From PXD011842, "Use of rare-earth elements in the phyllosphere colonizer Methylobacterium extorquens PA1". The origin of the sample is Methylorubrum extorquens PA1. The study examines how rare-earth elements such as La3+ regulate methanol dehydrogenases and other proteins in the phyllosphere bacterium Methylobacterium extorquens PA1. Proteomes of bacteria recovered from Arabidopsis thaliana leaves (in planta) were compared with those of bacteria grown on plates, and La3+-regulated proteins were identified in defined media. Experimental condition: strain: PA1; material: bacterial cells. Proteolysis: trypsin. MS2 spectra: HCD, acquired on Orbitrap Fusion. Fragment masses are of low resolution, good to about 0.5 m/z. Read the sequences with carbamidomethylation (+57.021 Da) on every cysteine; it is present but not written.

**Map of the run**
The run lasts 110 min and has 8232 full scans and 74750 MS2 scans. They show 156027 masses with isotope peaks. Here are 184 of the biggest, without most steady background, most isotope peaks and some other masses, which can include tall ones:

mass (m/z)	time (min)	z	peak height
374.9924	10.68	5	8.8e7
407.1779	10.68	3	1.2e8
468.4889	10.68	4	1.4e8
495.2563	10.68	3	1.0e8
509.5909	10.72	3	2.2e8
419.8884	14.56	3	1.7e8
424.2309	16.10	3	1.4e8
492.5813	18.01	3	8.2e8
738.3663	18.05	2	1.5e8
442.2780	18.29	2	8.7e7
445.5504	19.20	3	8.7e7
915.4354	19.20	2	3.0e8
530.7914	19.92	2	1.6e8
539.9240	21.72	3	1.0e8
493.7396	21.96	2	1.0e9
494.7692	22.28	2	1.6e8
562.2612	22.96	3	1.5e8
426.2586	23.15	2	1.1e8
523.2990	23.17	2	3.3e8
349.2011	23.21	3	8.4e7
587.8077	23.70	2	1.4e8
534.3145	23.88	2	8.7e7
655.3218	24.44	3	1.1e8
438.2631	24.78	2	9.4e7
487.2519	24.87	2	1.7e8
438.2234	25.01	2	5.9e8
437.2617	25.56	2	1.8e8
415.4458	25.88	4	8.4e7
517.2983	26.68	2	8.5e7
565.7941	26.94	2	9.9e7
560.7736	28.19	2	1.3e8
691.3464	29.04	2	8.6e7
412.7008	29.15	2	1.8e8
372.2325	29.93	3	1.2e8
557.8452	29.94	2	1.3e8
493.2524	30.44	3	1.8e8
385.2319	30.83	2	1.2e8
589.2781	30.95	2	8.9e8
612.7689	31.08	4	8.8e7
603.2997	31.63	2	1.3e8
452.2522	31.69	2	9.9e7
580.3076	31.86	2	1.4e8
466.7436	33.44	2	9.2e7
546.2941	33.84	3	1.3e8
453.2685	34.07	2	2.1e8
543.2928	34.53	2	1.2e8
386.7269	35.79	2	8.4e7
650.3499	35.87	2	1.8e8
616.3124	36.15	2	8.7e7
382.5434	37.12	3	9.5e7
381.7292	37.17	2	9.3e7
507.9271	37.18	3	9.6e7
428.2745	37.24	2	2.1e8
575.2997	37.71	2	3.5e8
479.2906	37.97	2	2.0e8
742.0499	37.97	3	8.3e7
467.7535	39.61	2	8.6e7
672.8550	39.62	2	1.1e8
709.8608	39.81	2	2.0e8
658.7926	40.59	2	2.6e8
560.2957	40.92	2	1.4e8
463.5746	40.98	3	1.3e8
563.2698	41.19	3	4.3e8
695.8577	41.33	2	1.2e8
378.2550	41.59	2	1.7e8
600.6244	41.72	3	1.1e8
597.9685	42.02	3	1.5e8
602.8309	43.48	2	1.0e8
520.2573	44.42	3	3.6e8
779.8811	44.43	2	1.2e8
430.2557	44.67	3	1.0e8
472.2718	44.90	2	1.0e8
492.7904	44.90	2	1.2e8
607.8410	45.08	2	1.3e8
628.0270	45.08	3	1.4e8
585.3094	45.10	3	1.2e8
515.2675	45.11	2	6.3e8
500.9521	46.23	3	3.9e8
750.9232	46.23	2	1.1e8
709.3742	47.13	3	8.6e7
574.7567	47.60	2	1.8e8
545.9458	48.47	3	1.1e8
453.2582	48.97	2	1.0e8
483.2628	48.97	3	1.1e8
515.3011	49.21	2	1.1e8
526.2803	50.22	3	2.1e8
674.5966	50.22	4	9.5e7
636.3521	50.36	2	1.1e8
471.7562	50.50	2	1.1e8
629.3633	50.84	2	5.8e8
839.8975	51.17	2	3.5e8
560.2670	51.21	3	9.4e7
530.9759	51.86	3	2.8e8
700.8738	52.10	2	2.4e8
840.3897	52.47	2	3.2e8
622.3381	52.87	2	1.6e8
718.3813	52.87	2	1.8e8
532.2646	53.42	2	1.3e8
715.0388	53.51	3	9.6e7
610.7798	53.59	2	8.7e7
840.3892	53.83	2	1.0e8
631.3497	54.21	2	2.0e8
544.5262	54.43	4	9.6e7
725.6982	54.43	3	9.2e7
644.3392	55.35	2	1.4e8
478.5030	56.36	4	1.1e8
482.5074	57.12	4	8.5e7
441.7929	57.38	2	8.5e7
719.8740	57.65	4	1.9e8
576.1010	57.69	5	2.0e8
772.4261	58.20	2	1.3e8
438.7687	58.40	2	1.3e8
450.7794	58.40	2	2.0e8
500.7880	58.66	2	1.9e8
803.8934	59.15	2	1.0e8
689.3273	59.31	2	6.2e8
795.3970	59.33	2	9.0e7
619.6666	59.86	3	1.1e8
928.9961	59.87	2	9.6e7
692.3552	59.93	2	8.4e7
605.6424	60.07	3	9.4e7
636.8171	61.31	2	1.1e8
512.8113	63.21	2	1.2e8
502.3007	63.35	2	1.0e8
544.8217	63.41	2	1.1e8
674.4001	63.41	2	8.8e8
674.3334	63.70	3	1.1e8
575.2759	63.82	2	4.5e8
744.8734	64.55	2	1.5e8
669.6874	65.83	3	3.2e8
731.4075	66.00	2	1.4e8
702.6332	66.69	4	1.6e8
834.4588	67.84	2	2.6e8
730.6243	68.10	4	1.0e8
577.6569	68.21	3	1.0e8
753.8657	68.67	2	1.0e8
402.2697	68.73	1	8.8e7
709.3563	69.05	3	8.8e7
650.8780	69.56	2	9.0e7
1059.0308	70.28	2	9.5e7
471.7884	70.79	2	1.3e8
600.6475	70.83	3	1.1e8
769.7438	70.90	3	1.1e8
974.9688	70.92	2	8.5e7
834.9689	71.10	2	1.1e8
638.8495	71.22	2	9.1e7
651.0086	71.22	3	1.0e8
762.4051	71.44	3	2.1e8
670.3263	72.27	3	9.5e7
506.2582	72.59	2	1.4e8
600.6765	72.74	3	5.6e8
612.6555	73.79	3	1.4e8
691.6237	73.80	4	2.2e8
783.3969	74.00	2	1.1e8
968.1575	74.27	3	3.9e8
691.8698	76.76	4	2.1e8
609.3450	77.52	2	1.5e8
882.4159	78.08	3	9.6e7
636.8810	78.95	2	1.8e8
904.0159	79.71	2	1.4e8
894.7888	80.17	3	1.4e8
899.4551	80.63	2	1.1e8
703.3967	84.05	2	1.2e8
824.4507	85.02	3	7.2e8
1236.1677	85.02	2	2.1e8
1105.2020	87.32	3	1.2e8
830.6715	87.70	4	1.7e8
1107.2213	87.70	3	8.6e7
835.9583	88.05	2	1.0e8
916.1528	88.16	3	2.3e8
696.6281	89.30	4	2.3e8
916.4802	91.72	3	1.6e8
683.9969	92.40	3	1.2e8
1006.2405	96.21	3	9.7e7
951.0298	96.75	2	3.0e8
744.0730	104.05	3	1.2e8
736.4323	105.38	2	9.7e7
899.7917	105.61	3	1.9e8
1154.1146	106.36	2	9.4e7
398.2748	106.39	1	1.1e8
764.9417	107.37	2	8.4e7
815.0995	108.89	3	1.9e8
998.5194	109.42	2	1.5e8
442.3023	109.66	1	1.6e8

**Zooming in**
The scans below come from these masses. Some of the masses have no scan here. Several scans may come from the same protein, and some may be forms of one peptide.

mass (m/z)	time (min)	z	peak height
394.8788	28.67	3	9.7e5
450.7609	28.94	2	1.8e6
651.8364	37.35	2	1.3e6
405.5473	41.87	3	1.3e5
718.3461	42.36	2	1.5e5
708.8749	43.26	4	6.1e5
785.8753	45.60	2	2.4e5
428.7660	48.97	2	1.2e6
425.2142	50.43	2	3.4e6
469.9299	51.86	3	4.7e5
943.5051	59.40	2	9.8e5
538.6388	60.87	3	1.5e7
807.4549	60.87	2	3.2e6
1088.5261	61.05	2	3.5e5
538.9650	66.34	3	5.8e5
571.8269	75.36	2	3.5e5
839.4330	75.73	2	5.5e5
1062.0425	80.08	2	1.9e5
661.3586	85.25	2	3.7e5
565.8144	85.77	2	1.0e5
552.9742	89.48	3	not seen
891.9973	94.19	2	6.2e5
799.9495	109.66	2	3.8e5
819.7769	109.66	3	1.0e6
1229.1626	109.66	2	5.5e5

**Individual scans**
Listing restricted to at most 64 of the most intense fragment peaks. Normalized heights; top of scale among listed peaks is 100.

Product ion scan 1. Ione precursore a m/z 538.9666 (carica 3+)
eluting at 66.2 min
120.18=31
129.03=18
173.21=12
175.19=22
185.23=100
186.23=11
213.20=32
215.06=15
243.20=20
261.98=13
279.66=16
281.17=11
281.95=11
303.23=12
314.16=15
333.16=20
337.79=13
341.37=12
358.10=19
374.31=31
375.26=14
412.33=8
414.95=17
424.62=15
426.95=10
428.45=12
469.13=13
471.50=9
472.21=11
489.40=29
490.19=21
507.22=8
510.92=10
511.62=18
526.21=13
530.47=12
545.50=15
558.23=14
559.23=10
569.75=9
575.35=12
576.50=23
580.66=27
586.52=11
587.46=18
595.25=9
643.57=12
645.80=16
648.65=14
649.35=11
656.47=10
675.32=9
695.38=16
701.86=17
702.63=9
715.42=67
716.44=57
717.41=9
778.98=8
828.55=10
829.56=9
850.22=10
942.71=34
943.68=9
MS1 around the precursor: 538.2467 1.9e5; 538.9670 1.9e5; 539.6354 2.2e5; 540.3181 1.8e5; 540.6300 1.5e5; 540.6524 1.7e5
Peak assignments:
175.19 y(1) +R
303.23 y(2) +K
374.31 y(3) +A
489.40 y(4) +N[Deamidated]
715.42 y(6) +PE
828.55 y(7) +L
414.95 y(7)++
942.71 y(8) +N
545.50 y(9)++ +F
701.86 y(12)++ +IEA
213.20 b(2) +LV
185.23 a(2)
120.18 imm. F
943.68 y(8) M+1
Call: LVIEAFNLPEN[Deamidated]AKR (95%)
Source protein: CoA ester lyase (BK022_19255, A0A1S1P2F1, Methylorubrum extorquens)

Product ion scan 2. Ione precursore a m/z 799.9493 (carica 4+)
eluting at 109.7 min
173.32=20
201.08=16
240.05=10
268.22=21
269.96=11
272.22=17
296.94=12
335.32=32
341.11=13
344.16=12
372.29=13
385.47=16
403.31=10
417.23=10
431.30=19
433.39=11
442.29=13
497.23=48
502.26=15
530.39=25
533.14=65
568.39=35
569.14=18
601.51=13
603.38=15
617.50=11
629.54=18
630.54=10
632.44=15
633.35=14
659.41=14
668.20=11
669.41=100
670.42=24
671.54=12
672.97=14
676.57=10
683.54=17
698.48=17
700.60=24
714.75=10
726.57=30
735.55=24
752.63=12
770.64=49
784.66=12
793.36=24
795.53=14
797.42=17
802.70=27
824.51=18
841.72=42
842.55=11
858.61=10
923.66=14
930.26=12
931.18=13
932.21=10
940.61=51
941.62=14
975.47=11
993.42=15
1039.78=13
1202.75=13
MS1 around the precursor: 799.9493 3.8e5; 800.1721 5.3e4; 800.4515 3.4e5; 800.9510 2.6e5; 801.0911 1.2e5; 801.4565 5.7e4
Peak assignments: nothing assigned
Call: unidentified

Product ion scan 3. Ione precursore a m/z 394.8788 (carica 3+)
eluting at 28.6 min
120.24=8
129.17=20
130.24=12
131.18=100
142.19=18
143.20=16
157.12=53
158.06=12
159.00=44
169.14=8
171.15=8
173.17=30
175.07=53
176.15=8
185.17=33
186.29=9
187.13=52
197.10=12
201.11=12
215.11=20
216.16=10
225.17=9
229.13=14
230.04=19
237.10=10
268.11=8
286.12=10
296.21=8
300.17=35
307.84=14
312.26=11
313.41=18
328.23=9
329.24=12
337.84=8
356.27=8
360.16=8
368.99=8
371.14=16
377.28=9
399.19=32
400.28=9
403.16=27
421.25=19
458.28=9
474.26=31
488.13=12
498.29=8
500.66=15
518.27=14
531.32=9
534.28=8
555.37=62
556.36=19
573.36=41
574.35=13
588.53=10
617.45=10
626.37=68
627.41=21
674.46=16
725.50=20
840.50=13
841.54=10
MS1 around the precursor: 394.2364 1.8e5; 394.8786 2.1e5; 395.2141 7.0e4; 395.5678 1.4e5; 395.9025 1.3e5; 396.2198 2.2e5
Peak assignments:
175.07 y(1) +R
312.26 y(2) +H
399.19 y(3) +S
498.29 y(4) +V
555.37 y(5) +G
626.37 y(6) +A
725.50 y(7) +V
840.50 y(8) +D
159.00 b(2) +SA
230.04 b(3) +A
458.28 b(5) +LD
157.12 y(1)-H2O
131.18 a(2)
400.28 y(3) M+1
556.36 y(5) M+1
627.41 y(6) M+1
Call: SAALDVAGVSHR (99%)
Source protein: ATP-binding cassette domain-containing protein (KEC54_10460, A0AAX3WM80, Methylorubrum extorquens)

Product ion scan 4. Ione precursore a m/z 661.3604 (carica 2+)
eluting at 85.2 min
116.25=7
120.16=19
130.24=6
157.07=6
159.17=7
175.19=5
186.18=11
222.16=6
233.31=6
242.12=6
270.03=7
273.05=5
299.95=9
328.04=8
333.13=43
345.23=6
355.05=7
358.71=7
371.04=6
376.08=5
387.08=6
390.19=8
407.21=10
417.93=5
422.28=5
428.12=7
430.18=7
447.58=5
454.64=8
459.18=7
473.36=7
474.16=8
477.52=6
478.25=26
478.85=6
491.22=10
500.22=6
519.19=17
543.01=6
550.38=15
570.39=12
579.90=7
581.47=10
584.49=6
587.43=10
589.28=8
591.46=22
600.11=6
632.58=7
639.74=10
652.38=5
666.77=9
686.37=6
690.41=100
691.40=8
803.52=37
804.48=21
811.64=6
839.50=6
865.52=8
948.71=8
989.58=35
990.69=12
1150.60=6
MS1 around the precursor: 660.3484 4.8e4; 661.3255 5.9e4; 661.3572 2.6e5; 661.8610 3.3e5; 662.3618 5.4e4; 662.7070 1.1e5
Peak assignments:
175.19 y(1) +R
407.21 y(3) +TM
478.25 y(4) +A
591.46 y(5) +L
690.41 y(6) +V
803.52 y(7) +I
989.58 y(8) +W
333.13 b(3) +FGQ
519.19 b(4) +W
157.07 y(1)-H2O
390.19 y(3)-NH3
550.38 y(9)-H2O++
491.22 a(4)
652.38 p-H2O++
159.17 imm. W
691.40 y(6) M+1
804.48 y(7) M+1
990.69 y(8) M+1
Call: FGQWIVLATMR (99%)
Source protein: TonB-dependent siderophore receptor (KEC54_03670, A0AAX3WH88, Methylorubrum extorquens)

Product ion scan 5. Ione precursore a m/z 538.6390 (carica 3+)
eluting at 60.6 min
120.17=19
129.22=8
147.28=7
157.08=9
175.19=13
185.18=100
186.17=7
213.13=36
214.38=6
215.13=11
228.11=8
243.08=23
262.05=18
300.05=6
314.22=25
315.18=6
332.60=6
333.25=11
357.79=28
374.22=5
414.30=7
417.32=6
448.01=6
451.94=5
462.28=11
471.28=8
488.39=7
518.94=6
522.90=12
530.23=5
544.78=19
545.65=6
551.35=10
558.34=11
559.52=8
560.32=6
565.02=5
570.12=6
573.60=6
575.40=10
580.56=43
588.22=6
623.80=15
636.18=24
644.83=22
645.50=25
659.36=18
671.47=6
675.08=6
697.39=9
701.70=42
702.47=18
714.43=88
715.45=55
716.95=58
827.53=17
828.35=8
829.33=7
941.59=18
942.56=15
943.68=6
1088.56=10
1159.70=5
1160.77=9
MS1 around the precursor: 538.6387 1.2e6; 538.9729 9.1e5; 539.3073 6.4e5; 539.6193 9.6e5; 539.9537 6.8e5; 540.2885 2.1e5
Against scan 1, the neutral mass is about 0.98 Da lighter. Shared peaks include that scan's b(2), y(1), y(3) and y(12)++.
Peak assignments:
175.19 y(1) +R
374.22 y(3) +AK
488.39 y(4) +N
714.43 y(6) +PE
827.53 y(7) +L
414.30 y(7)++
941.59 y(8) +N
1088.56 y(9) +F
544.78 y(9)++
1159.70 y(10) +A
580.56 y(10)++
644.83 y(11)++ +E
701.70 y(12)++ +I
213.13 b(2) +LV
157.08 y(1)-H2O
697.39 y(6)-NH3
185.18 a(2)
357.79 y(6)++ or y(9)-H2O+++
120.17 imm. F
828.35 y(7) M+1
Call: LVIEAFNLPENAKR (99%)
Source protein: CoA ester lyase (BK022_19255, A0A1S1P2F1, Methylorubrum extorquens)

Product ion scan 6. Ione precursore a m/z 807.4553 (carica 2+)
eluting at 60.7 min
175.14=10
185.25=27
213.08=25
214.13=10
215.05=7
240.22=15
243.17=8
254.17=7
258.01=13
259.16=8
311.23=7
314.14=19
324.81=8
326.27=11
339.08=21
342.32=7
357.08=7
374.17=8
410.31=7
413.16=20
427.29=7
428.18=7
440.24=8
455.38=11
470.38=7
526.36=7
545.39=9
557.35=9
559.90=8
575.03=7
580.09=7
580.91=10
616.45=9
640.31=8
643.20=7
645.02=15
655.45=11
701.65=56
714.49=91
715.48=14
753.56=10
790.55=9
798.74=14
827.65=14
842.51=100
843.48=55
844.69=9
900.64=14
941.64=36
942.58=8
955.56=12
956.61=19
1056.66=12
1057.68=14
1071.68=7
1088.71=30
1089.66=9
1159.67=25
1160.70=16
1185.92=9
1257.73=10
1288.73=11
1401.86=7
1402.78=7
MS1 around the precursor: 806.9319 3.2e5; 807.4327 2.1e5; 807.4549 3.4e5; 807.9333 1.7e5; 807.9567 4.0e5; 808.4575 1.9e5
The same neutral mass as scan 5, at another charge and at about the same time. The peaks in common include scan 5's y(1), y(6), y(7), y(8), y(9), y(10), y(11)++ and y(12)++.
Peak assignments:
175.14 y(1) +R
714.49 y(6)
827.65 y(7) +L
941.64 y(8) +N
1088.71 y(9) +F
1159.67 y(10) +A
1288.73 y(11) +E
645.02 y(11)++
1401.86 y(12) +I
701.65 y(12)++
326.27 b(3) +LVI
455.38 b(4) +E
526.36 b(5) +A
900.64 b(8) +FNL
470.38 y(4)-H2O
1071.68 y(9)-NH3
655.45 b(6)-H2O
185.25 a(2)
427.29 a(4)
798.74 p-H2O++
715.48 y(6) M+1
942.58 y(8) M+1
1089.66 y(9) M+1
1160.70 y(10) M+1
1402.78 y(12) M+1
Call: LVIEAFNLPENAKR (99%)
Source protein: CoA ester lyase (BK022_19255, A0A1S1P2F1, Methylorubrum extorquens)

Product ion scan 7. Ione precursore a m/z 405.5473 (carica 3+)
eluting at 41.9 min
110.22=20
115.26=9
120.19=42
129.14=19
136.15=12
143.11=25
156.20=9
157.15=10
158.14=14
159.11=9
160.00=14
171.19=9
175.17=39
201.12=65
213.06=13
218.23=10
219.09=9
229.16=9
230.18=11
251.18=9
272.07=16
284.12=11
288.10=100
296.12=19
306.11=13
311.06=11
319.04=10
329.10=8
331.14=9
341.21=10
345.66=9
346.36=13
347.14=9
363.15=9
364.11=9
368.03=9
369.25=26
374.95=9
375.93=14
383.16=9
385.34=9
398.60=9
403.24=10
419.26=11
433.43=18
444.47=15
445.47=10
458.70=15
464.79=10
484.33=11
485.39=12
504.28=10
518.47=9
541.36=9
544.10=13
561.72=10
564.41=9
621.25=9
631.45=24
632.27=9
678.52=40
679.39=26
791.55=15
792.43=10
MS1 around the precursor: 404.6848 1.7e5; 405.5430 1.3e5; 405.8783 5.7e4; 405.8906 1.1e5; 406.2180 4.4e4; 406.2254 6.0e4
Peak assignments:
175.17 y(1) +R
288.10 y(2) +L
403.24 y(3) +D
678.52 y(6) +GAF
791.55 y(7) +L
544.10 y(10)++ +TGH
129.14 b(2) +GA
230.18 b(3) +T
157.15 y(1)-H2O
158.14 y(1)-NH3
110.22 imm. H
120.19 imm. F
Call: GATGHLGAFDLR (99%)
Source protein: 4Fe-4S binding protein (KEC54_01815, A0AAX3WPI5, Methylorubrum extorquens)

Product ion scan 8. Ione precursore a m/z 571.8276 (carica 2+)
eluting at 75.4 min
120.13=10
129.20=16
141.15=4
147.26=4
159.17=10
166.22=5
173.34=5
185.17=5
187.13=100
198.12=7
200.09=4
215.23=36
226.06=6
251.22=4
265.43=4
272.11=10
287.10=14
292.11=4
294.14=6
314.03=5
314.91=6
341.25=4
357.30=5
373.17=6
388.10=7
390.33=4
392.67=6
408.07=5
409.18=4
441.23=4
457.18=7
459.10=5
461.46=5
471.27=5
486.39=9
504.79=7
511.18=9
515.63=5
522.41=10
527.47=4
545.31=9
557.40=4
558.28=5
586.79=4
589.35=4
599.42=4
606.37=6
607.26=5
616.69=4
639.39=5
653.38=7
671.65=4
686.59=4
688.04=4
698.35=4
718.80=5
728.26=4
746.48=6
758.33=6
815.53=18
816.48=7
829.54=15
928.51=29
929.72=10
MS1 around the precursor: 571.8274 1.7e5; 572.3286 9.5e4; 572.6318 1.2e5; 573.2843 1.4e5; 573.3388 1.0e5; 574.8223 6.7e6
Peak assignments:
166.22 y(1) +F
294.14 y(2) +K
457.18 y(3) +Y
558.28 y(4) +T
758.33 y(6) +SL
815.53 y(7) +G
928.51 y(8) +L
215.23 b(2) +TI
686.59 b(7)
653.38 y(5)-H2O
187.13 a(2)
357.30 a(4)
120.13 imm. F
816.48 y(7) M+1
Call: TILGSLTYKF (99%)
Source protein: TonB-dependent siderophore receptor (KEC54_03670, A0AAX3WH88, Methylorubrum extorquens)

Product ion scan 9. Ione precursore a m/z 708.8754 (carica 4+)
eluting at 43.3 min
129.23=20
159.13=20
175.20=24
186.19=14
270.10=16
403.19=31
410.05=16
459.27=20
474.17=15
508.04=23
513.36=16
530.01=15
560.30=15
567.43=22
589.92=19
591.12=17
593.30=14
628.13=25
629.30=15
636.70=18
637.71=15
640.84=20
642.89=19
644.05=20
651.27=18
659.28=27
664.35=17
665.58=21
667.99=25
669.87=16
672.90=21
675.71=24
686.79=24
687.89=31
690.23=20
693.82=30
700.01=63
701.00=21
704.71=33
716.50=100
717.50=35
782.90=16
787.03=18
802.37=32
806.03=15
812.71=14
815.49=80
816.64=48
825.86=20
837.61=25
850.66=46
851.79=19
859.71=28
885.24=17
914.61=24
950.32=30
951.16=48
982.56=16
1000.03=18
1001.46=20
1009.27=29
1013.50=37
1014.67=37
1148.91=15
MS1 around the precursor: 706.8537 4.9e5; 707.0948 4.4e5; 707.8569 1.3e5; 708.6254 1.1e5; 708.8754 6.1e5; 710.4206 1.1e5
Peak assignments:
175.20 y(1) +R
659.28 y(5)
716.50 y(6) +G
815.49 y(7) +V
914.61 y(8) +V
1001.46 y(9) +S
665.58 y(12)++ +QSI
159.13 b(2) +SA
859.71 b(17)++
1009.27 b(20)++ +ISV
513.36 y(4)-NH3
644.05 b(13)-H2O++
850.66 b(17)-H2O++
717.50 y(6) M+1
816.64 y(7) M+1
Call: SATGTKTDTALKETPQSISVVGEQQVR with an M+1 precursor (90%)
Source protein: TonB-dependent siderophore receptor (KEC54_03670, A0AAX3WH88, Methylorubrum extorquens)

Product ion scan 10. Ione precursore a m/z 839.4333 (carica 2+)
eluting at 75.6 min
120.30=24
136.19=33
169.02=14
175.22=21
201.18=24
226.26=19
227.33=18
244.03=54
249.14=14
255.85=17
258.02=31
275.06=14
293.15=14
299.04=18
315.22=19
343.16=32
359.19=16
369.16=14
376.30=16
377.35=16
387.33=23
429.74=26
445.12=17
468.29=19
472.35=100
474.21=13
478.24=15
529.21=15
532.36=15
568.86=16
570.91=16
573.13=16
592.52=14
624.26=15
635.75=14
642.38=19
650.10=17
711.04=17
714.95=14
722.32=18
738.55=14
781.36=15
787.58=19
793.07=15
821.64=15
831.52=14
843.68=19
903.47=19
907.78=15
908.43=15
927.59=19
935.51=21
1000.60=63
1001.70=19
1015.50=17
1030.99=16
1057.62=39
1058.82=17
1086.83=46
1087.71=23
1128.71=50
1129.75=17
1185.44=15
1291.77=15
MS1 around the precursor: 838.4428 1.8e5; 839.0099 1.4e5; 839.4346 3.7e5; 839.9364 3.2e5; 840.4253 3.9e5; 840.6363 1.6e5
Peak assignments:
175.22 y(1) +R
472.35 y(4) +PLS
903.47 y(8)
1000.60 y(9) +P
1057.62 y(10) +G
1128.71 y(11) +A
1291.77 y(12) +Y
387.33 b(4)
169.02 b(2)-H2O
369.16 b(4)-H2O
532.36 b(5)-H2O
359.19 a(4)
136.19 imm. Y
1001.70 y(9) M+1
1058.82 y(10) M+1
1129.75 y(11) M+1
Call: EGSLYAGPNGFIPLSR (90%)
Source protein: TonB-dependent siderophore receptor (KEC54_03670, A0AAX3WH88, Methylorubrum extorquens)

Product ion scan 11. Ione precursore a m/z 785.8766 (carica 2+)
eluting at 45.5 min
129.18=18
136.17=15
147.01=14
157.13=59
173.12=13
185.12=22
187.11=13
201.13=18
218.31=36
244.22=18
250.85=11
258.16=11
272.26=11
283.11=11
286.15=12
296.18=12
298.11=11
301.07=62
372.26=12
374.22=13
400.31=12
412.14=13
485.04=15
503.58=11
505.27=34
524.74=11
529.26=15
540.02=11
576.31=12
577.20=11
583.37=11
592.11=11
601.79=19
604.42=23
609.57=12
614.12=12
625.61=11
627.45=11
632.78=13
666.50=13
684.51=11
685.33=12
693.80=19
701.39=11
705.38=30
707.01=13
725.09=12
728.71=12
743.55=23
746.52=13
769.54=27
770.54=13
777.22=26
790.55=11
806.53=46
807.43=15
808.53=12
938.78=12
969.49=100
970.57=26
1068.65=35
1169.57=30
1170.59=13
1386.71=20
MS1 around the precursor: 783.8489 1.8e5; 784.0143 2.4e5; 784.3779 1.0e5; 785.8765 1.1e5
Peak assignments:
147.01 y(1) +K
218.31 y(2) +A
505.27 y(5) +GDD
604.42 y(6) +V
705.38 y(7) +T
806.53 y(8) +T
969.49 y(9) +Y
1068.65 y(10) +V
1169.57 y(11) +T
1386.71 y(13) +GC
693.80 y(13)++
185.12 b(2) +AI
129.18 y(1)-H2O
201.13 y(2)-NH3
157.13 a(2)
374.22 a(4)
777.22 p-H2O++
136.17 imm. Y
807.43 y(8) M+1
970.57 y(9) M+1
1170.59 y(11) M+1
Call: AIGCTVYTTVGDDAK (99%)
Source protein: Zinc-binding dehydrogenase (KEC54_26065, A0AAX3WEH0, Methylorubrum extorquens)

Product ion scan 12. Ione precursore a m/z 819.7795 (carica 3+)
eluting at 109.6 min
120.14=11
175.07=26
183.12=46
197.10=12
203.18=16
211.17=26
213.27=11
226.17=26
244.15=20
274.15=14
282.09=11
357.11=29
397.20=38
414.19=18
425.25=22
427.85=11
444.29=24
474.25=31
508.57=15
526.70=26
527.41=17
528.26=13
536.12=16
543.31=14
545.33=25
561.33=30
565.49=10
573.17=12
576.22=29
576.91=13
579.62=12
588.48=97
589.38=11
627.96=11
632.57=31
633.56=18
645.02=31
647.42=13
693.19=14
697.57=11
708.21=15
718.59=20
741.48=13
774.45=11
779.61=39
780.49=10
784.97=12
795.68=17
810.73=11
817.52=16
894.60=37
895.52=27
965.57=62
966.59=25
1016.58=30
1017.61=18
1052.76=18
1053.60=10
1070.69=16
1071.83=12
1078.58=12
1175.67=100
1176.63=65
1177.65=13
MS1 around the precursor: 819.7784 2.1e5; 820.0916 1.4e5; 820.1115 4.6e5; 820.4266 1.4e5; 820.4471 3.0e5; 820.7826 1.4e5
Peak assignments:
474.25 y(4)
561.33 y(5) +S
632.57 y(6) +A
779.61 y(7) +F
894.60 y(8) +D
965.57 y(9) +A
1078.58 y(10) +L
1175.67 y(11) +P
588.48 y(11)++
645.02 y(12)++ +L
203.18 b(2) +MA
274.15 b(3) +A
444.29 b(5) +GL
545.33 b(6) +T
741.48 b(8) +PV
1070.69 b(11) +IDT
543.31 y(5)-H2O
527.41 b(6)-H2O
175.07 y(1) or a(2)
120.14 imm. F
780.49 y(7) M+1
895.52 y(8) M+1
966.59 y(9) M+1
1071.83 b(11) M+1
1176.63 y(11) M+1
Call: MAAGLTPVIDTVLPLADFASGLER (90%)
Source protein: Zinc-binding dehydrogenase (KEC54_26065, A0AAX3WEH0, Methylorubrum extorquens)

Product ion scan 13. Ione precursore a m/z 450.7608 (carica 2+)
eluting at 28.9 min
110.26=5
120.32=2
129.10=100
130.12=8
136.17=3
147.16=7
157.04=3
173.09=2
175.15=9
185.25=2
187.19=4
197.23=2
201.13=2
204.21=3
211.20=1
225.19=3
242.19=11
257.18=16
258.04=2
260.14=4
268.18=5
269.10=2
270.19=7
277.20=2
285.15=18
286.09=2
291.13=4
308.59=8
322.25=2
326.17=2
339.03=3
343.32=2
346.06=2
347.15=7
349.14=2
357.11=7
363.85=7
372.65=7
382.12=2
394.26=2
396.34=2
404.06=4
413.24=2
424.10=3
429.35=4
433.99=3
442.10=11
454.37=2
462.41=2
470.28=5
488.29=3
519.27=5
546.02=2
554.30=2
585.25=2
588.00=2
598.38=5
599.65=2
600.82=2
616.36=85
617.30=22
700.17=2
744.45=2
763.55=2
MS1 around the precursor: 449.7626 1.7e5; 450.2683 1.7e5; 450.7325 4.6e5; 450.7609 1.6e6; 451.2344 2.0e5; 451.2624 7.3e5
Peak assignments:
175.15 y(1) +R
347.15 y(3) +DG
616.36 y(5) +RI
285.15 b(2) +QR
157.04 y(1)-H2O
598.38 y(5)-H2O
268.18 b(2)-NH3
424.10 b(3)-NH3
257.18 a(2)
617.30 y(5) M+1
Call: QRRIDGR (60%)
Source protein: Uncharacterized protein (BK022_27665, A0A1S1NI12, Methylorubrum extorquens), if the peptide is right

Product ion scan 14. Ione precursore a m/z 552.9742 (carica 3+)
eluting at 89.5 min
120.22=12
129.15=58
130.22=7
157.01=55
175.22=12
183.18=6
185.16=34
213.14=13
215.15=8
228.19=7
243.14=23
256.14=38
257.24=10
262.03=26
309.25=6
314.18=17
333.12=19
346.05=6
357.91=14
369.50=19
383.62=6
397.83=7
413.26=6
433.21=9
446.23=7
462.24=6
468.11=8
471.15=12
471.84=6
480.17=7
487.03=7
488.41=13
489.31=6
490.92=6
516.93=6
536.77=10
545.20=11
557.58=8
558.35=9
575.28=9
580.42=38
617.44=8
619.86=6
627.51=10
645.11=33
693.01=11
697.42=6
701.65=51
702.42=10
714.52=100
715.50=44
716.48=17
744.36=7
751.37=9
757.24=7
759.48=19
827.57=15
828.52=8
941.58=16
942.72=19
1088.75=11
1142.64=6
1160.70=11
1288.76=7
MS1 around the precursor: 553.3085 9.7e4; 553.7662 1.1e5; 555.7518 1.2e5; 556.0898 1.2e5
Relative to scan 6, this peptide measures about 43.00 Da heavier. Shared peaks include that scan's y(1), y(6), y(7), y(8), y(9), y(11), y(11)++ and y(12)++.
Peak assignments:
175.22 y(1) +R
488.41 y(4) +NAK
617.44 y(5) +E
714.52 y(6) +P
827.57 y(7) +L
941.58 y(8) +N
471.15 y(8)++
1088.75 y(9) +F
545.20 y(9)++
580.42 y(10)++ +A
1288.76 y(11) +E
645.11 y(11)++
701.65 y(12)++ +I
468.11 y(12)+++
751.37 y(13)++ +V
256.14 b(2) +[Carbamyl]-LV
185.16 b(3)++ +I
697.42 y(6)-NH3
1142.64 y(10)-NH3
129.15 a(1)
228.19 a(2)
357.91 y(6)++ or y(9)-H2O+++
120.22 imm. F
715.50 y(6) M+1
828.52 y(7) M+1
Call: [Carbamyl]-LVIEAFNLPENAKR (85%)
Source protein: CoA ester lyase (BK022_19255, A0A1S1P2F1, Methylorubrum extorquens)

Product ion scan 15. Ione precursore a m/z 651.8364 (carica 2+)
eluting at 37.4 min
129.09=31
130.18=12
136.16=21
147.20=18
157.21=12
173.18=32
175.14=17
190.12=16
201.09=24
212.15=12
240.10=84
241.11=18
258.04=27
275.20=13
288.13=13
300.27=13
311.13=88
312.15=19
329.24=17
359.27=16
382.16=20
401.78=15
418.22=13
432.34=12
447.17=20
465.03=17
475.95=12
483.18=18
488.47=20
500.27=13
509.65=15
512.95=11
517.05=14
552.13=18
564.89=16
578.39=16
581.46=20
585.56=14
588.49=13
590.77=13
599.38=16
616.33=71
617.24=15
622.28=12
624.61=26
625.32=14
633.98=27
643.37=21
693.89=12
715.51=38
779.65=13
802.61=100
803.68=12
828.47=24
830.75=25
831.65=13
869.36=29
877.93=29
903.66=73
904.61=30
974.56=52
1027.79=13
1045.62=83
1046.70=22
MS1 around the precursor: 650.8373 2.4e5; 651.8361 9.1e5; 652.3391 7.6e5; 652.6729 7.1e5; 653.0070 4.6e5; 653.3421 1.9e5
Peak assignments:
175.14 y(1) +R
288.13 y(2) +L
359.27 y(3) +A
488.47 y(4) +E
616.33 y(5) +Q
715.51 y(6) +V
802.61 y(7) +S
401.78 y(7)++
903.66 y(8) +T
974.56 y(9) +A
1045.62 y(10) +A
258.04 b(2) +EQ
329.24 b(3) +A
588.49 b(6) +ATS
157.21 y(1)-H2O
599.38 y(5)-NH3
240.10 b(2)-H2O
311.13 b(3)-H2O
382.16 b(4)-H2O
483.18 b(5)-H2O
617.24 y(5) M+1
803.68 y(7) M+1
904.61 y(8) M+1
1046.70 y(10) M+1
Call: EQAATSVQEALR (99%)
Source protein: TonB-dependent siderophore receptor (KEC54_03670, A0AAX3WH88, Methylorubrum extorquens)

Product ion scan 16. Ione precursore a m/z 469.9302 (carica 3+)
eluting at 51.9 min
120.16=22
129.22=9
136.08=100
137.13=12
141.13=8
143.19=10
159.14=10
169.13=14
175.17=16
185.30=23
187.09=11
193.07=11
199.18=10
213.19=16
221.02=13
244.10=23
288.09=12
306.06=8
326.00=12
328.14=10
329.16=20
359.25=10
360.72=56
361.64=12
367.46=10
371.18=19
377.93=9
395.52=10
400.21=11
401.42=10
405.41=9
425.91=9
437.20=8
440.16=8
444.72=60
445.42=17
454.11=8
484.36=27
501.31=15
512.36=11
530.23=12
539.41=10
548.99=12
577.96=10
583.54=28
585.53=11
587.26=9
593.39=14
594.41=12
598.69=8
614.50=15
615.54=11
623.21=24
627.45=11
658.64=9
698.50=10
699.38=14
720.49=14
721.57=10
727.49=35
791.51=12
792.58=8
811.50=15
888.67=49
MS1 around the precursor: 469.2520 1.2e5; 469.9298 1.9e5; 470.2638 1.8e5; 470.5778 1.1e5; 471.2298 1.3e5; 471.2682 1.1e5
Peak assignments:
175.17 y(1) +R
371.18 y(3) +PV
484.36 y(4) +L
583.54 y(5) +V
720.49 y(6) +H
360.72 y(6)++
791.51 y(7) +A
888.67 y(8) +P
444.72 y(8)++
501.31 y(9)++ +L
623.21 y(12)++ +GEG
221.02 b(2) +YG
193.07 a(2)
136.08 imm. Y
792.58 y(7) M+1
Call: YGEGLPAHVLPVR (99%)
Source protein: 4Fe-4S binding protein (KEC54_01815, A0AAX3WPI5, Methylorubrum extorquens)

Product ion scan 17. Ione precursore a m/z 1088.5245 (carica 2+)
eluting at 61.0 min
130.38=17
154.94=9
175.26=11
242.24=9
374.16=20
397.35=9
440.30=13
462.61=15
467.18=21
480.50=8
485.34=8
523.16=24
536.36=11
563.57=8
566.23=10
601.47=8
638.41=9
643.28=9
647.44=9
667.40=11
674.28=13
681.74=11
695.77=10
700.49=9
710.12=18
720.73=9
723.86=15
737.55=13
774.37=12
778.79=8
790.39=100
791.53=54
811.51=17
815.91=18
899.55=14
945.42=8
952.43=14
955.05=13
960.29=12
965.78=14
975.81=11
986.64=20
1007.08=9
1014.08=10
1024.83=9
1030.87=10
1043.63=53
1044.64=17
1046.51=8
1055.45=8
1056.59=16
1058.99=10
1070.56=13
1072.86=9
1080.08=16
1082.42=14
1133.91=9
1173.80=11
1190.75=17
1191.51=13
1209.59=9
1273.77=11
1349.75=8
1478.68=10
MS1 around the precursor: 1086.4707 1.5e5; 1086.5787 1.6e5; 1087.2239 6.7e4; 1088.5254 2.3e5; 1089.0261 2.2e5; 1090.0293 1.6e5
Peak assignments:
175.26 y(1) +R
374.16 y(3) +AQ
790.39 y(7)
986.64 y(9) +PV
1043.63 y(10) +G
1190.75 y(11) +F
791.53 y(7) M+1
1044.64 y(10) M+1
Call: GGSGPGGAGTESAFGPVPGYVAQR (90%)
Source protein: TonB-dependent siderophore receptor (KEC54_03670, A0AAX3WH88, Methylorubrum extorquens)

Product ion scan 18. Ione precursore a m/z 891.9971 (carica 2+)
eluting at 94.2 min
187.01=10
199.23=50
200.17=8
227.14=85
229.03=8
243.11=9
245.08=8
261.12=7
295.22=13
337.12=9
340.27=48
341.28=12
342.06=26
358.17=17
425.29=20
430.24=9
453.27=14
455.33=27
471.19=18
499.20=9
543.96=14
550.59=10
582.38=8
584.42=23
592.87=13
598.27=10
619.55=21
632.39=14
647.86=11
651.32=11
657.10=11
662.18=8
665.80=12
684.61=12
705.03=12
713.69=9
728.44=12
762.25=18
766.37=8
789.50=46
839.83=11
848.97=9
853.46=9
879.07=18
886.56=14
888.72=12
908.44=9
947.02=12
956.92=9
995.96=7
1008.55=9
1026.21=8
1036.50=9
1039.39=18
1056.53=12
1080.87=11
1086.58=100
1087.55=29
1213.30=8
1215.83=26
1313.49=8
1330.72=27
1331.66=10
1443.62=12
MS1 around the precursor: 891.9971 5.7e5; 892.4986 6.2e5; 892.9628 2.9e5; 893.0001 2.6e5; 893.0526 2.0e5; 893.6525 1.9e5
Peak assignments:
619.55 y(5)
789.50 y(7) +GL
888.72 y(8) +V
1086.58 y(10) +PT
543.96 y(10)++
1215.83 y(11) +E
1330.72 y(12) +D
665.80 y(12)++
1443.62 y(13) +L
227.14 b(2) +LL
340.27 b(3) +L
453.27 b(4) +L
245.08 y(2)-NH3
1313.49 y(12)-NH3
550.59 b(5)-H2O
199.23 a(2)
425.29 a(4)
766.37 a(7)
1087.55 y(10) M+1
1331.66 y(12) M+1
Call: LLLLDEPTVGLDLESR (99%)
Source protein: ATP-binding cassette domain-containing protein (KEC54_10460, A0AAX3WM80, Methylorubrum extorquens)

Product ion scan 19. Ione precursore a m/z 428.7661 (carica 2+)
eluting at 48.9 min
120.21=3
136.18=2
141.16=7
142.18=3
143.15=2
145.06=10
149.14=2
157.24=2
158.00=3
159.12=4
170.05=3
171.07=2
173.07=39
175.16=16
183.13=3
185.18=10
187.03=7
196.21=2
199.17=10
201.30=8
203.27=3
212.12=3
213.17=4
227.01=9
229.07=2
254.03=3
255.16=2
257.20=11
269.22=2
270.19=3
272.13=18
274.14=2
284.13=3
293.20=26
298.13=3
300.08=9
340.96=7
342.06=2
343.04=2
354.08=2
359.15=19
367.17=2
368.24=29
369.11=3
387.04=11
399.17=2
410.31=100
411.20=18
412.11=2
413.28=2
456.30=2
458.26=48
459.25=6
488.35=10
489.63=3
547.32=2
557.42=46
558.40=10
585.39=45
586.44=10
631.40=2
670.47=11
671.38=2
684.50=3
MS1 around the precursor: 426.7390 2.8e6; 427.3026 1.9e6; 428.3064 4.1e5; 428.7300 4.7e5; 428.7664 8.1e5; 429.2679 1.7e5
Peak assignments:
175.16 y(1) +R
274.14 y(2) +V
387.04 y(3) +I
458.26 y(4) +A
557.42 y(5) +V
670.47 y(6) +I
187.03 b(2) +AD
300.08 b(3) +I
399.17 b(4) +V
158.00 y(1)-NH3
257.20 y(2)-NH3
159.12 a(2)
272.13 a(3)
459.25 y(4) M+1
558.40 y(5) M+1
671.38 y(6) M+1
Call: ADIVAIVR (99%)
Source protein: ATP-binding cassette domain-containing protein (KEC54_10460, A0AAX3WM80, Methylorubrum extorquens)

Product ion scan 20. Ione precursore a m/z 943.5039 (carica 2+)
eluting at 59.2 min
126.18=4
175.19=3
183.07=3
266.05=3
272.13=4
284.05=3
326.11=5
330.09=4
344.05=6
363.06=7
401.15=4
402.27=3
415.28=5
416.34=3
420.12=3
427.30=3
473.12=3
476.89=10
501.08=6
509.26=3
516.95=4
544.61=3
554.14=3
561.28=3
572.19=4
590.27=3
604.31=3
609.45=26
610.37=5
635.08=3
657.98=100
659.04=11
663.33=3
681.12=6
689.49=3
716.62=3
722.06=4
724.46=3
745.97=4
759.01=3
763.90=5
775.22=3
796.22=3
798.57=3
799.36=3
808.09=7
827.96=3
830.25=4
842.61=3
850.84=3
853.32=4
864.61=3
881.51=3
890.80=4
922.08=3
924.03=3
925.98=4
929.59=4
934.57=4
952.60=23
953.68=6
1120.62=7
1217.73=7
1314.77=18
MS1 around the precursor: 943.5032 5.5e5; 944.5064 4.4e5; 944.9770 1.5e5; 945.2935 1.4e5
Peak assignments:
175.19 y(1) +R
416.34 y(3) +QI
798.57 y(7)
952.60 y(9) +PG
476.89 y(9)++
1120.62 y(11) +PA
1217.73 y(12) +P
609.45 y(12)++
1314.77 y(13) +P
657.98 y(13)++
415.28 a(4)
953.68 y(9) M+1
Call: LTEVEPPPAPGPGEVQIR (99%)
Source protein: Zinc-binding dehydrogenase (KEC54_26065, A0AAX3WEH0, Methylorubrum extorquens)

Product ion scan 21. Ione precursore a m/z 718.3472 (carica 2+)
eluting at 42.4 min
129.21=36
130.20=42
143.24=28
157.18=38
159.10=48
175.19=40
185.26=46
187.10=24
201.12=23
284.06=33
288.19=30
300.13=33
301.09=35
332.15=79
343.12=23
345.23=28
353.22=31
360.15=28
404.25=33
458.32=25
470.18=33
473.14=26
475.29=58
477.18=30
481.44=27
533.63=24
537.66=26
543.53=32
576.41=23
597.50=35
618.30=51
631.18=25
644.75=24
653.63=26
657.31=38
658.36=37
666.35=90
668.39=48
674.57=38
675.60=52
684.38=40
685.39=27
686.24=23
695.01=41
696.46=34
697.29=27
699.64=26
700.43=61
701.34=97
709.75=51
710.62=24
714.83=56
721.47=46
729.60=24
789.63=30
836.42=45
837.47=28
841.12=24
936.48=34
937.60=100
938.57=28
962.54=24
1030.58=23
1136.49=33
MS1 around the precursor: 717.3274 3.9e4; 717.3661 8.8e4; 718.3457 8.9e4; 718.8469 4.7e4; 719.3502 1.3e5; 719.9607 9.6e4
Peak assignments:
175.19 y(1) +R
404.25 y(3) +ND
475.29 y(4) +A
721.47 y(6) +FV
836.42 y(7) +D
937.60 y(8) +T
533.63 y(9)++ +Q
1136.49 y(10) +A
185.26 b(2) +LA
300.13 b(3) +D
458.32 y(4)-NH3
353.22 b(4)-H2O
481.44 b(5)-H2O
157.18 a(2) or y(1)-H2O
709.75 p-H2O++
837.47 y(7) M+1
938.57 y(8) M+1
Call: LADAQTDFVANDR (98%)
Source protein: TonB-dependent siderophore receptor (KEC54_03670, A0AAX3WH88, Methylorubrum extorquens)

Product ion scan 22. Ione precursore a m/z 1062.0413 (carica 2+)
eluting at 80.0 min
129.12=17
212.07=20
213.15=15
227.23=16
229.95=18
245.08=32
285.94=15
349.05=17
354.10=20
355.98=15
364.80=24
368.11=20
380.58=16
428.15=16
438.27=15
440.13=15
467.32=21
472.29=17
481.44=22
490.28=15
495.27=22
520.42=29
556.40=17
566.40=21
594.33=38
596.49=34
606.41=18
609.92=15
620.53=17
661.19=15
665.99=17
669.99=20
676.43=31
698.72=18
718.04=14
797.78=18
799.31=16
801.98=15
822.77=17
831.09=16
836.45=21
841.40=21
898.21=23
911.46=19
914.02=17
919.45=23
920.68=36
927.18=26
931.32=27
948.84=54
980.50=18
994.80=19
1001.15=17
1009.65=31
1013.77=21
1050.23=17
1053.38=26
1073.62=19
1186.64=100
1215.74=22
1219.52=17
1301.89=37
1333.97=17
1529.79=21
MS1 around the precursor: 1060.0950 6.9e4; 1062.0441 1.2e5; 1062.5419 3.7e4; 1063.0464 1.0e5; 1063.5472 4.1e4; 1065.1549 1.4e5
Peak assignments:
490.28 y(4)
676.43 y(5) +W
1186.64 y(10)
1301.89 y(11) +D
1529.79 y(13) +EV
920.68 y(17)++
948.84 y(18)++ +G
227.23 b(2) +IL
438.27 b(5) +GPG
495.27 b(6) +G
594.33 b(7) +V
822.77 b(9) +EV
1219.52 b(13)
129.12 y(1)-H2O
472.29 y(4)-H2O
919.45 b(10)-H2O
467.32 a(6)
566.40 a(7)
1053.38 p-H2O++
Call: ILGPGGVEVDPNAIDWNTQK (99%)
Source protein: L,D-transpeptidase family protein (KEC54_27205, A0AAX3WHL4, Methylorubrum extorquens)

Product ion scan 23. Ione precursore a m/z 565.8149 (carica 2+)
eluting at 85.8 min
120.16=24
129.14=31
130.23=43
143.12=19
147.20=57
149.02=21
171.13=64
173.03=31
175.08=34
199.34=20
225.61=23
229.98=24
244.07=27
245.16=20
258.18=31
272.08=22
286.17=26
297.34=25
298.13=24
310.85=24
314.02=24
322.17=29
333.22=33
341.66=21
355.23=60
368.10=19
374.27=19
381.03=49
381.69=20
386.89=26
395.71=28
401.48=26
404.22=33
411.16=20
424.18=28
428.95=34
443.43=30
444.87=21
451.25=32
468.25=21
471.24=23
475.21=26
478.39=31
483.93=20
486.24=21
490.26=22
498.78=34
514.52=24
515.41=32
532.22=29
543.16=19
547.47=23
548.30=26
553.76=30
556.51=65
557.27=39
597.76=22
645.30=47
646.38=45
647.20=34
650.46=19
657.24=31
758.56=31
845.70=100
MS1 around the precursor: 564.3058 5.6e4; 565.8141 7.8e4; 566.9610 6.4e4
Peak assignments:
147.20 y(1) +K
333.22 y(2) +W
404.22 y(3) +A
532.22 y(4) +Q
645.30 y(5) +L
758.56 y(6) +L
845.70 y(7) +S
173.03 b(2) +DG
286.17 b(3) +L
486.24 b(5) +SL
129.14 y(1)-H2O
355.23 b(4)-H2O
468.25 b(5)-H2O
258.18 a(3)
556.51 p-H2O++
Call: DGLSLLQAWK (99%)
Source protein: NAD(P)/FAD-dependent oxidoreductase (KEC54_23430, A0AAX3WFI6, Methylorubrum extorquens)

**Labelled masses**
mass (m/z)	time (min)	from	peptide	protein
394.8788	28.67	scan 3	SAALDVAGVSHR	ATP-binding cassette domain-containing protein (A0AAX3WM80)
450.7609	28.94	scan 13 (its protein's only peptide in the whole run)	QRRIDGR (uncertain)	Uncharacterized protein (A0A1S1NI12), if the peptide is right (rests on one peptide)
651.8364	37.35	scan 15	EQAATSVQEALR	TonB-dependent siderophore receptor (A0AAX3WH88)
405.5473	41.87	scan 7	GATGHLGAFDLR	4Fe-4S binding protein (A0AAX3WPI5)
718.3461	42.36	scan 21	LADAQTDFVANDR	TonB-dependent siderophore receptor (A0AAX3WH88)
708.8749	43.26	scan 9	SATGTKTDTALKETPQSISVVGEQQVR with an M+1 precursor	TonB-dependent siderophore receptor (A0AAX3WH88)
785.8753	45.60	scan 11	AIGCTVYTTVGDDAK	Zinc-binding dehydrogenase (A0AAX3WEH0)
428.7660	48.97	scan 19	ADIVAIVR	ATP-binding cassette domain-containing protein (A0AAX3WM80)
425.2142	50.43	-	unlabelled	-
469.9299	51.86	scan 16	YGEGLPAHVLPVR	4Fe-4S binding protein (A0AAX3WPI5)
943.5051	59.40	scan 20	LTEVEPPPAPGPGEVQIR	Zinc-binding dehydrogenase (A0AAX3WEH0)
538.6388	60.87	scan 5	LVIEAFNLPENAKR	CoA ester lyase (A0A1S1P2F1)
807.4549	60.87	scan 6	LVIEAFNLPENAKR	CoA ester lyase (A0A1S1P2F1)
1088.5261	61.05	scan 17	GGSGPGGAGTESAFGPVPGYVAQR	TonB-dependent siderophore receptor (A0AAX3WH88)
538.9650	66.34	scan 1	LVIEAFNLPEN[Deamidated]AKR	CoA ester lyase (A0A1S1P2F1)
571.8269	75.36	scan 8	TILGSLTYKF	TonB-dependent siderophore receptor (A0AAX3WH88)
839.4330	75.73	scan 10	EGSLYAGPNGFIPLSR	TonB-dependent siderophore receptor (A0AAX3WH88)
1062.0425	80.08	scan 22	ILGPGGVEVDPNAIDWNTQK	L,D-transpeptidase family protein (A0AAX3WHL4)
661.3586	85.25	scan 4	FGQWIVLATMR	TonB-dependent siderophore receptor (A0AAX3WH88)
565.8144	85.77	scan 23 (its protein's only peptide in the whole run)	DGLSLLQAWK	NAD(P)/FAD-dependent oxidoreductase (A0AAX3WFI6) (rests on one peptide)
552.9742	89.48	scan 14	[Carbamyl]-LVIEAFNLPENAKR	CoA ester lyase (A0A1S1P2F1)
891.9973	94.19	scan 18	LLLLDEPTVGLDLESR	ATP-binding cassette domain-containing protein (A0AAX3WM80)
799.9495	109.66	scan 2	unlabelled	-
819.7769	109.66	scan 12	MAAGLTPVIDTVLPLADFASGLER	Zinc-binding dehydrogenase (A0AAX3WEH0)
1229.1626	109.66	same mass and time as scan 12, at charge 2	MAAGLTPVIDTVLPLADFASGLER	Zinc-binding dehydrogenase (A0AAX3WEH0)

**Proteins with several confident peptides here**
- Scans 3, 18 and 19: 3 peptides of ATP-binding cassette domain-containing protein (KEC54_10460, A0AAX3WM80, Methylorubrum extorquens). These scans cover residues 2-13 and 156-179 of its 249 residues.
- Scans 4, 8, 9, 10, 15, 17 and 21: 7 peptides of TonB-dependent siderophore receptor (KEC54_03670, A0AAX3WH88, Methylorubrum extorquens). These scans cover residues 48-110, 235-247, 285-300, 466-476 and 719-728 of its 728 residues.
- Scans 7 and 16: 2 peptides of 4Fe-4S binding protein (KEC54_01815, A0AAX3WPI5, Methylorubrum extorquens). These scans cover residues 160-171 and 359-371 of its 665 residues.
- Scans 11, 12 and 20: 3 peptides of Zinc-binding dehydrogenase (KEC54_26065, A0AAX3WEH0, Methylorubrum extorquens). These scans cover residues 14-31, 188-202 and 303-326 of its 340 residues.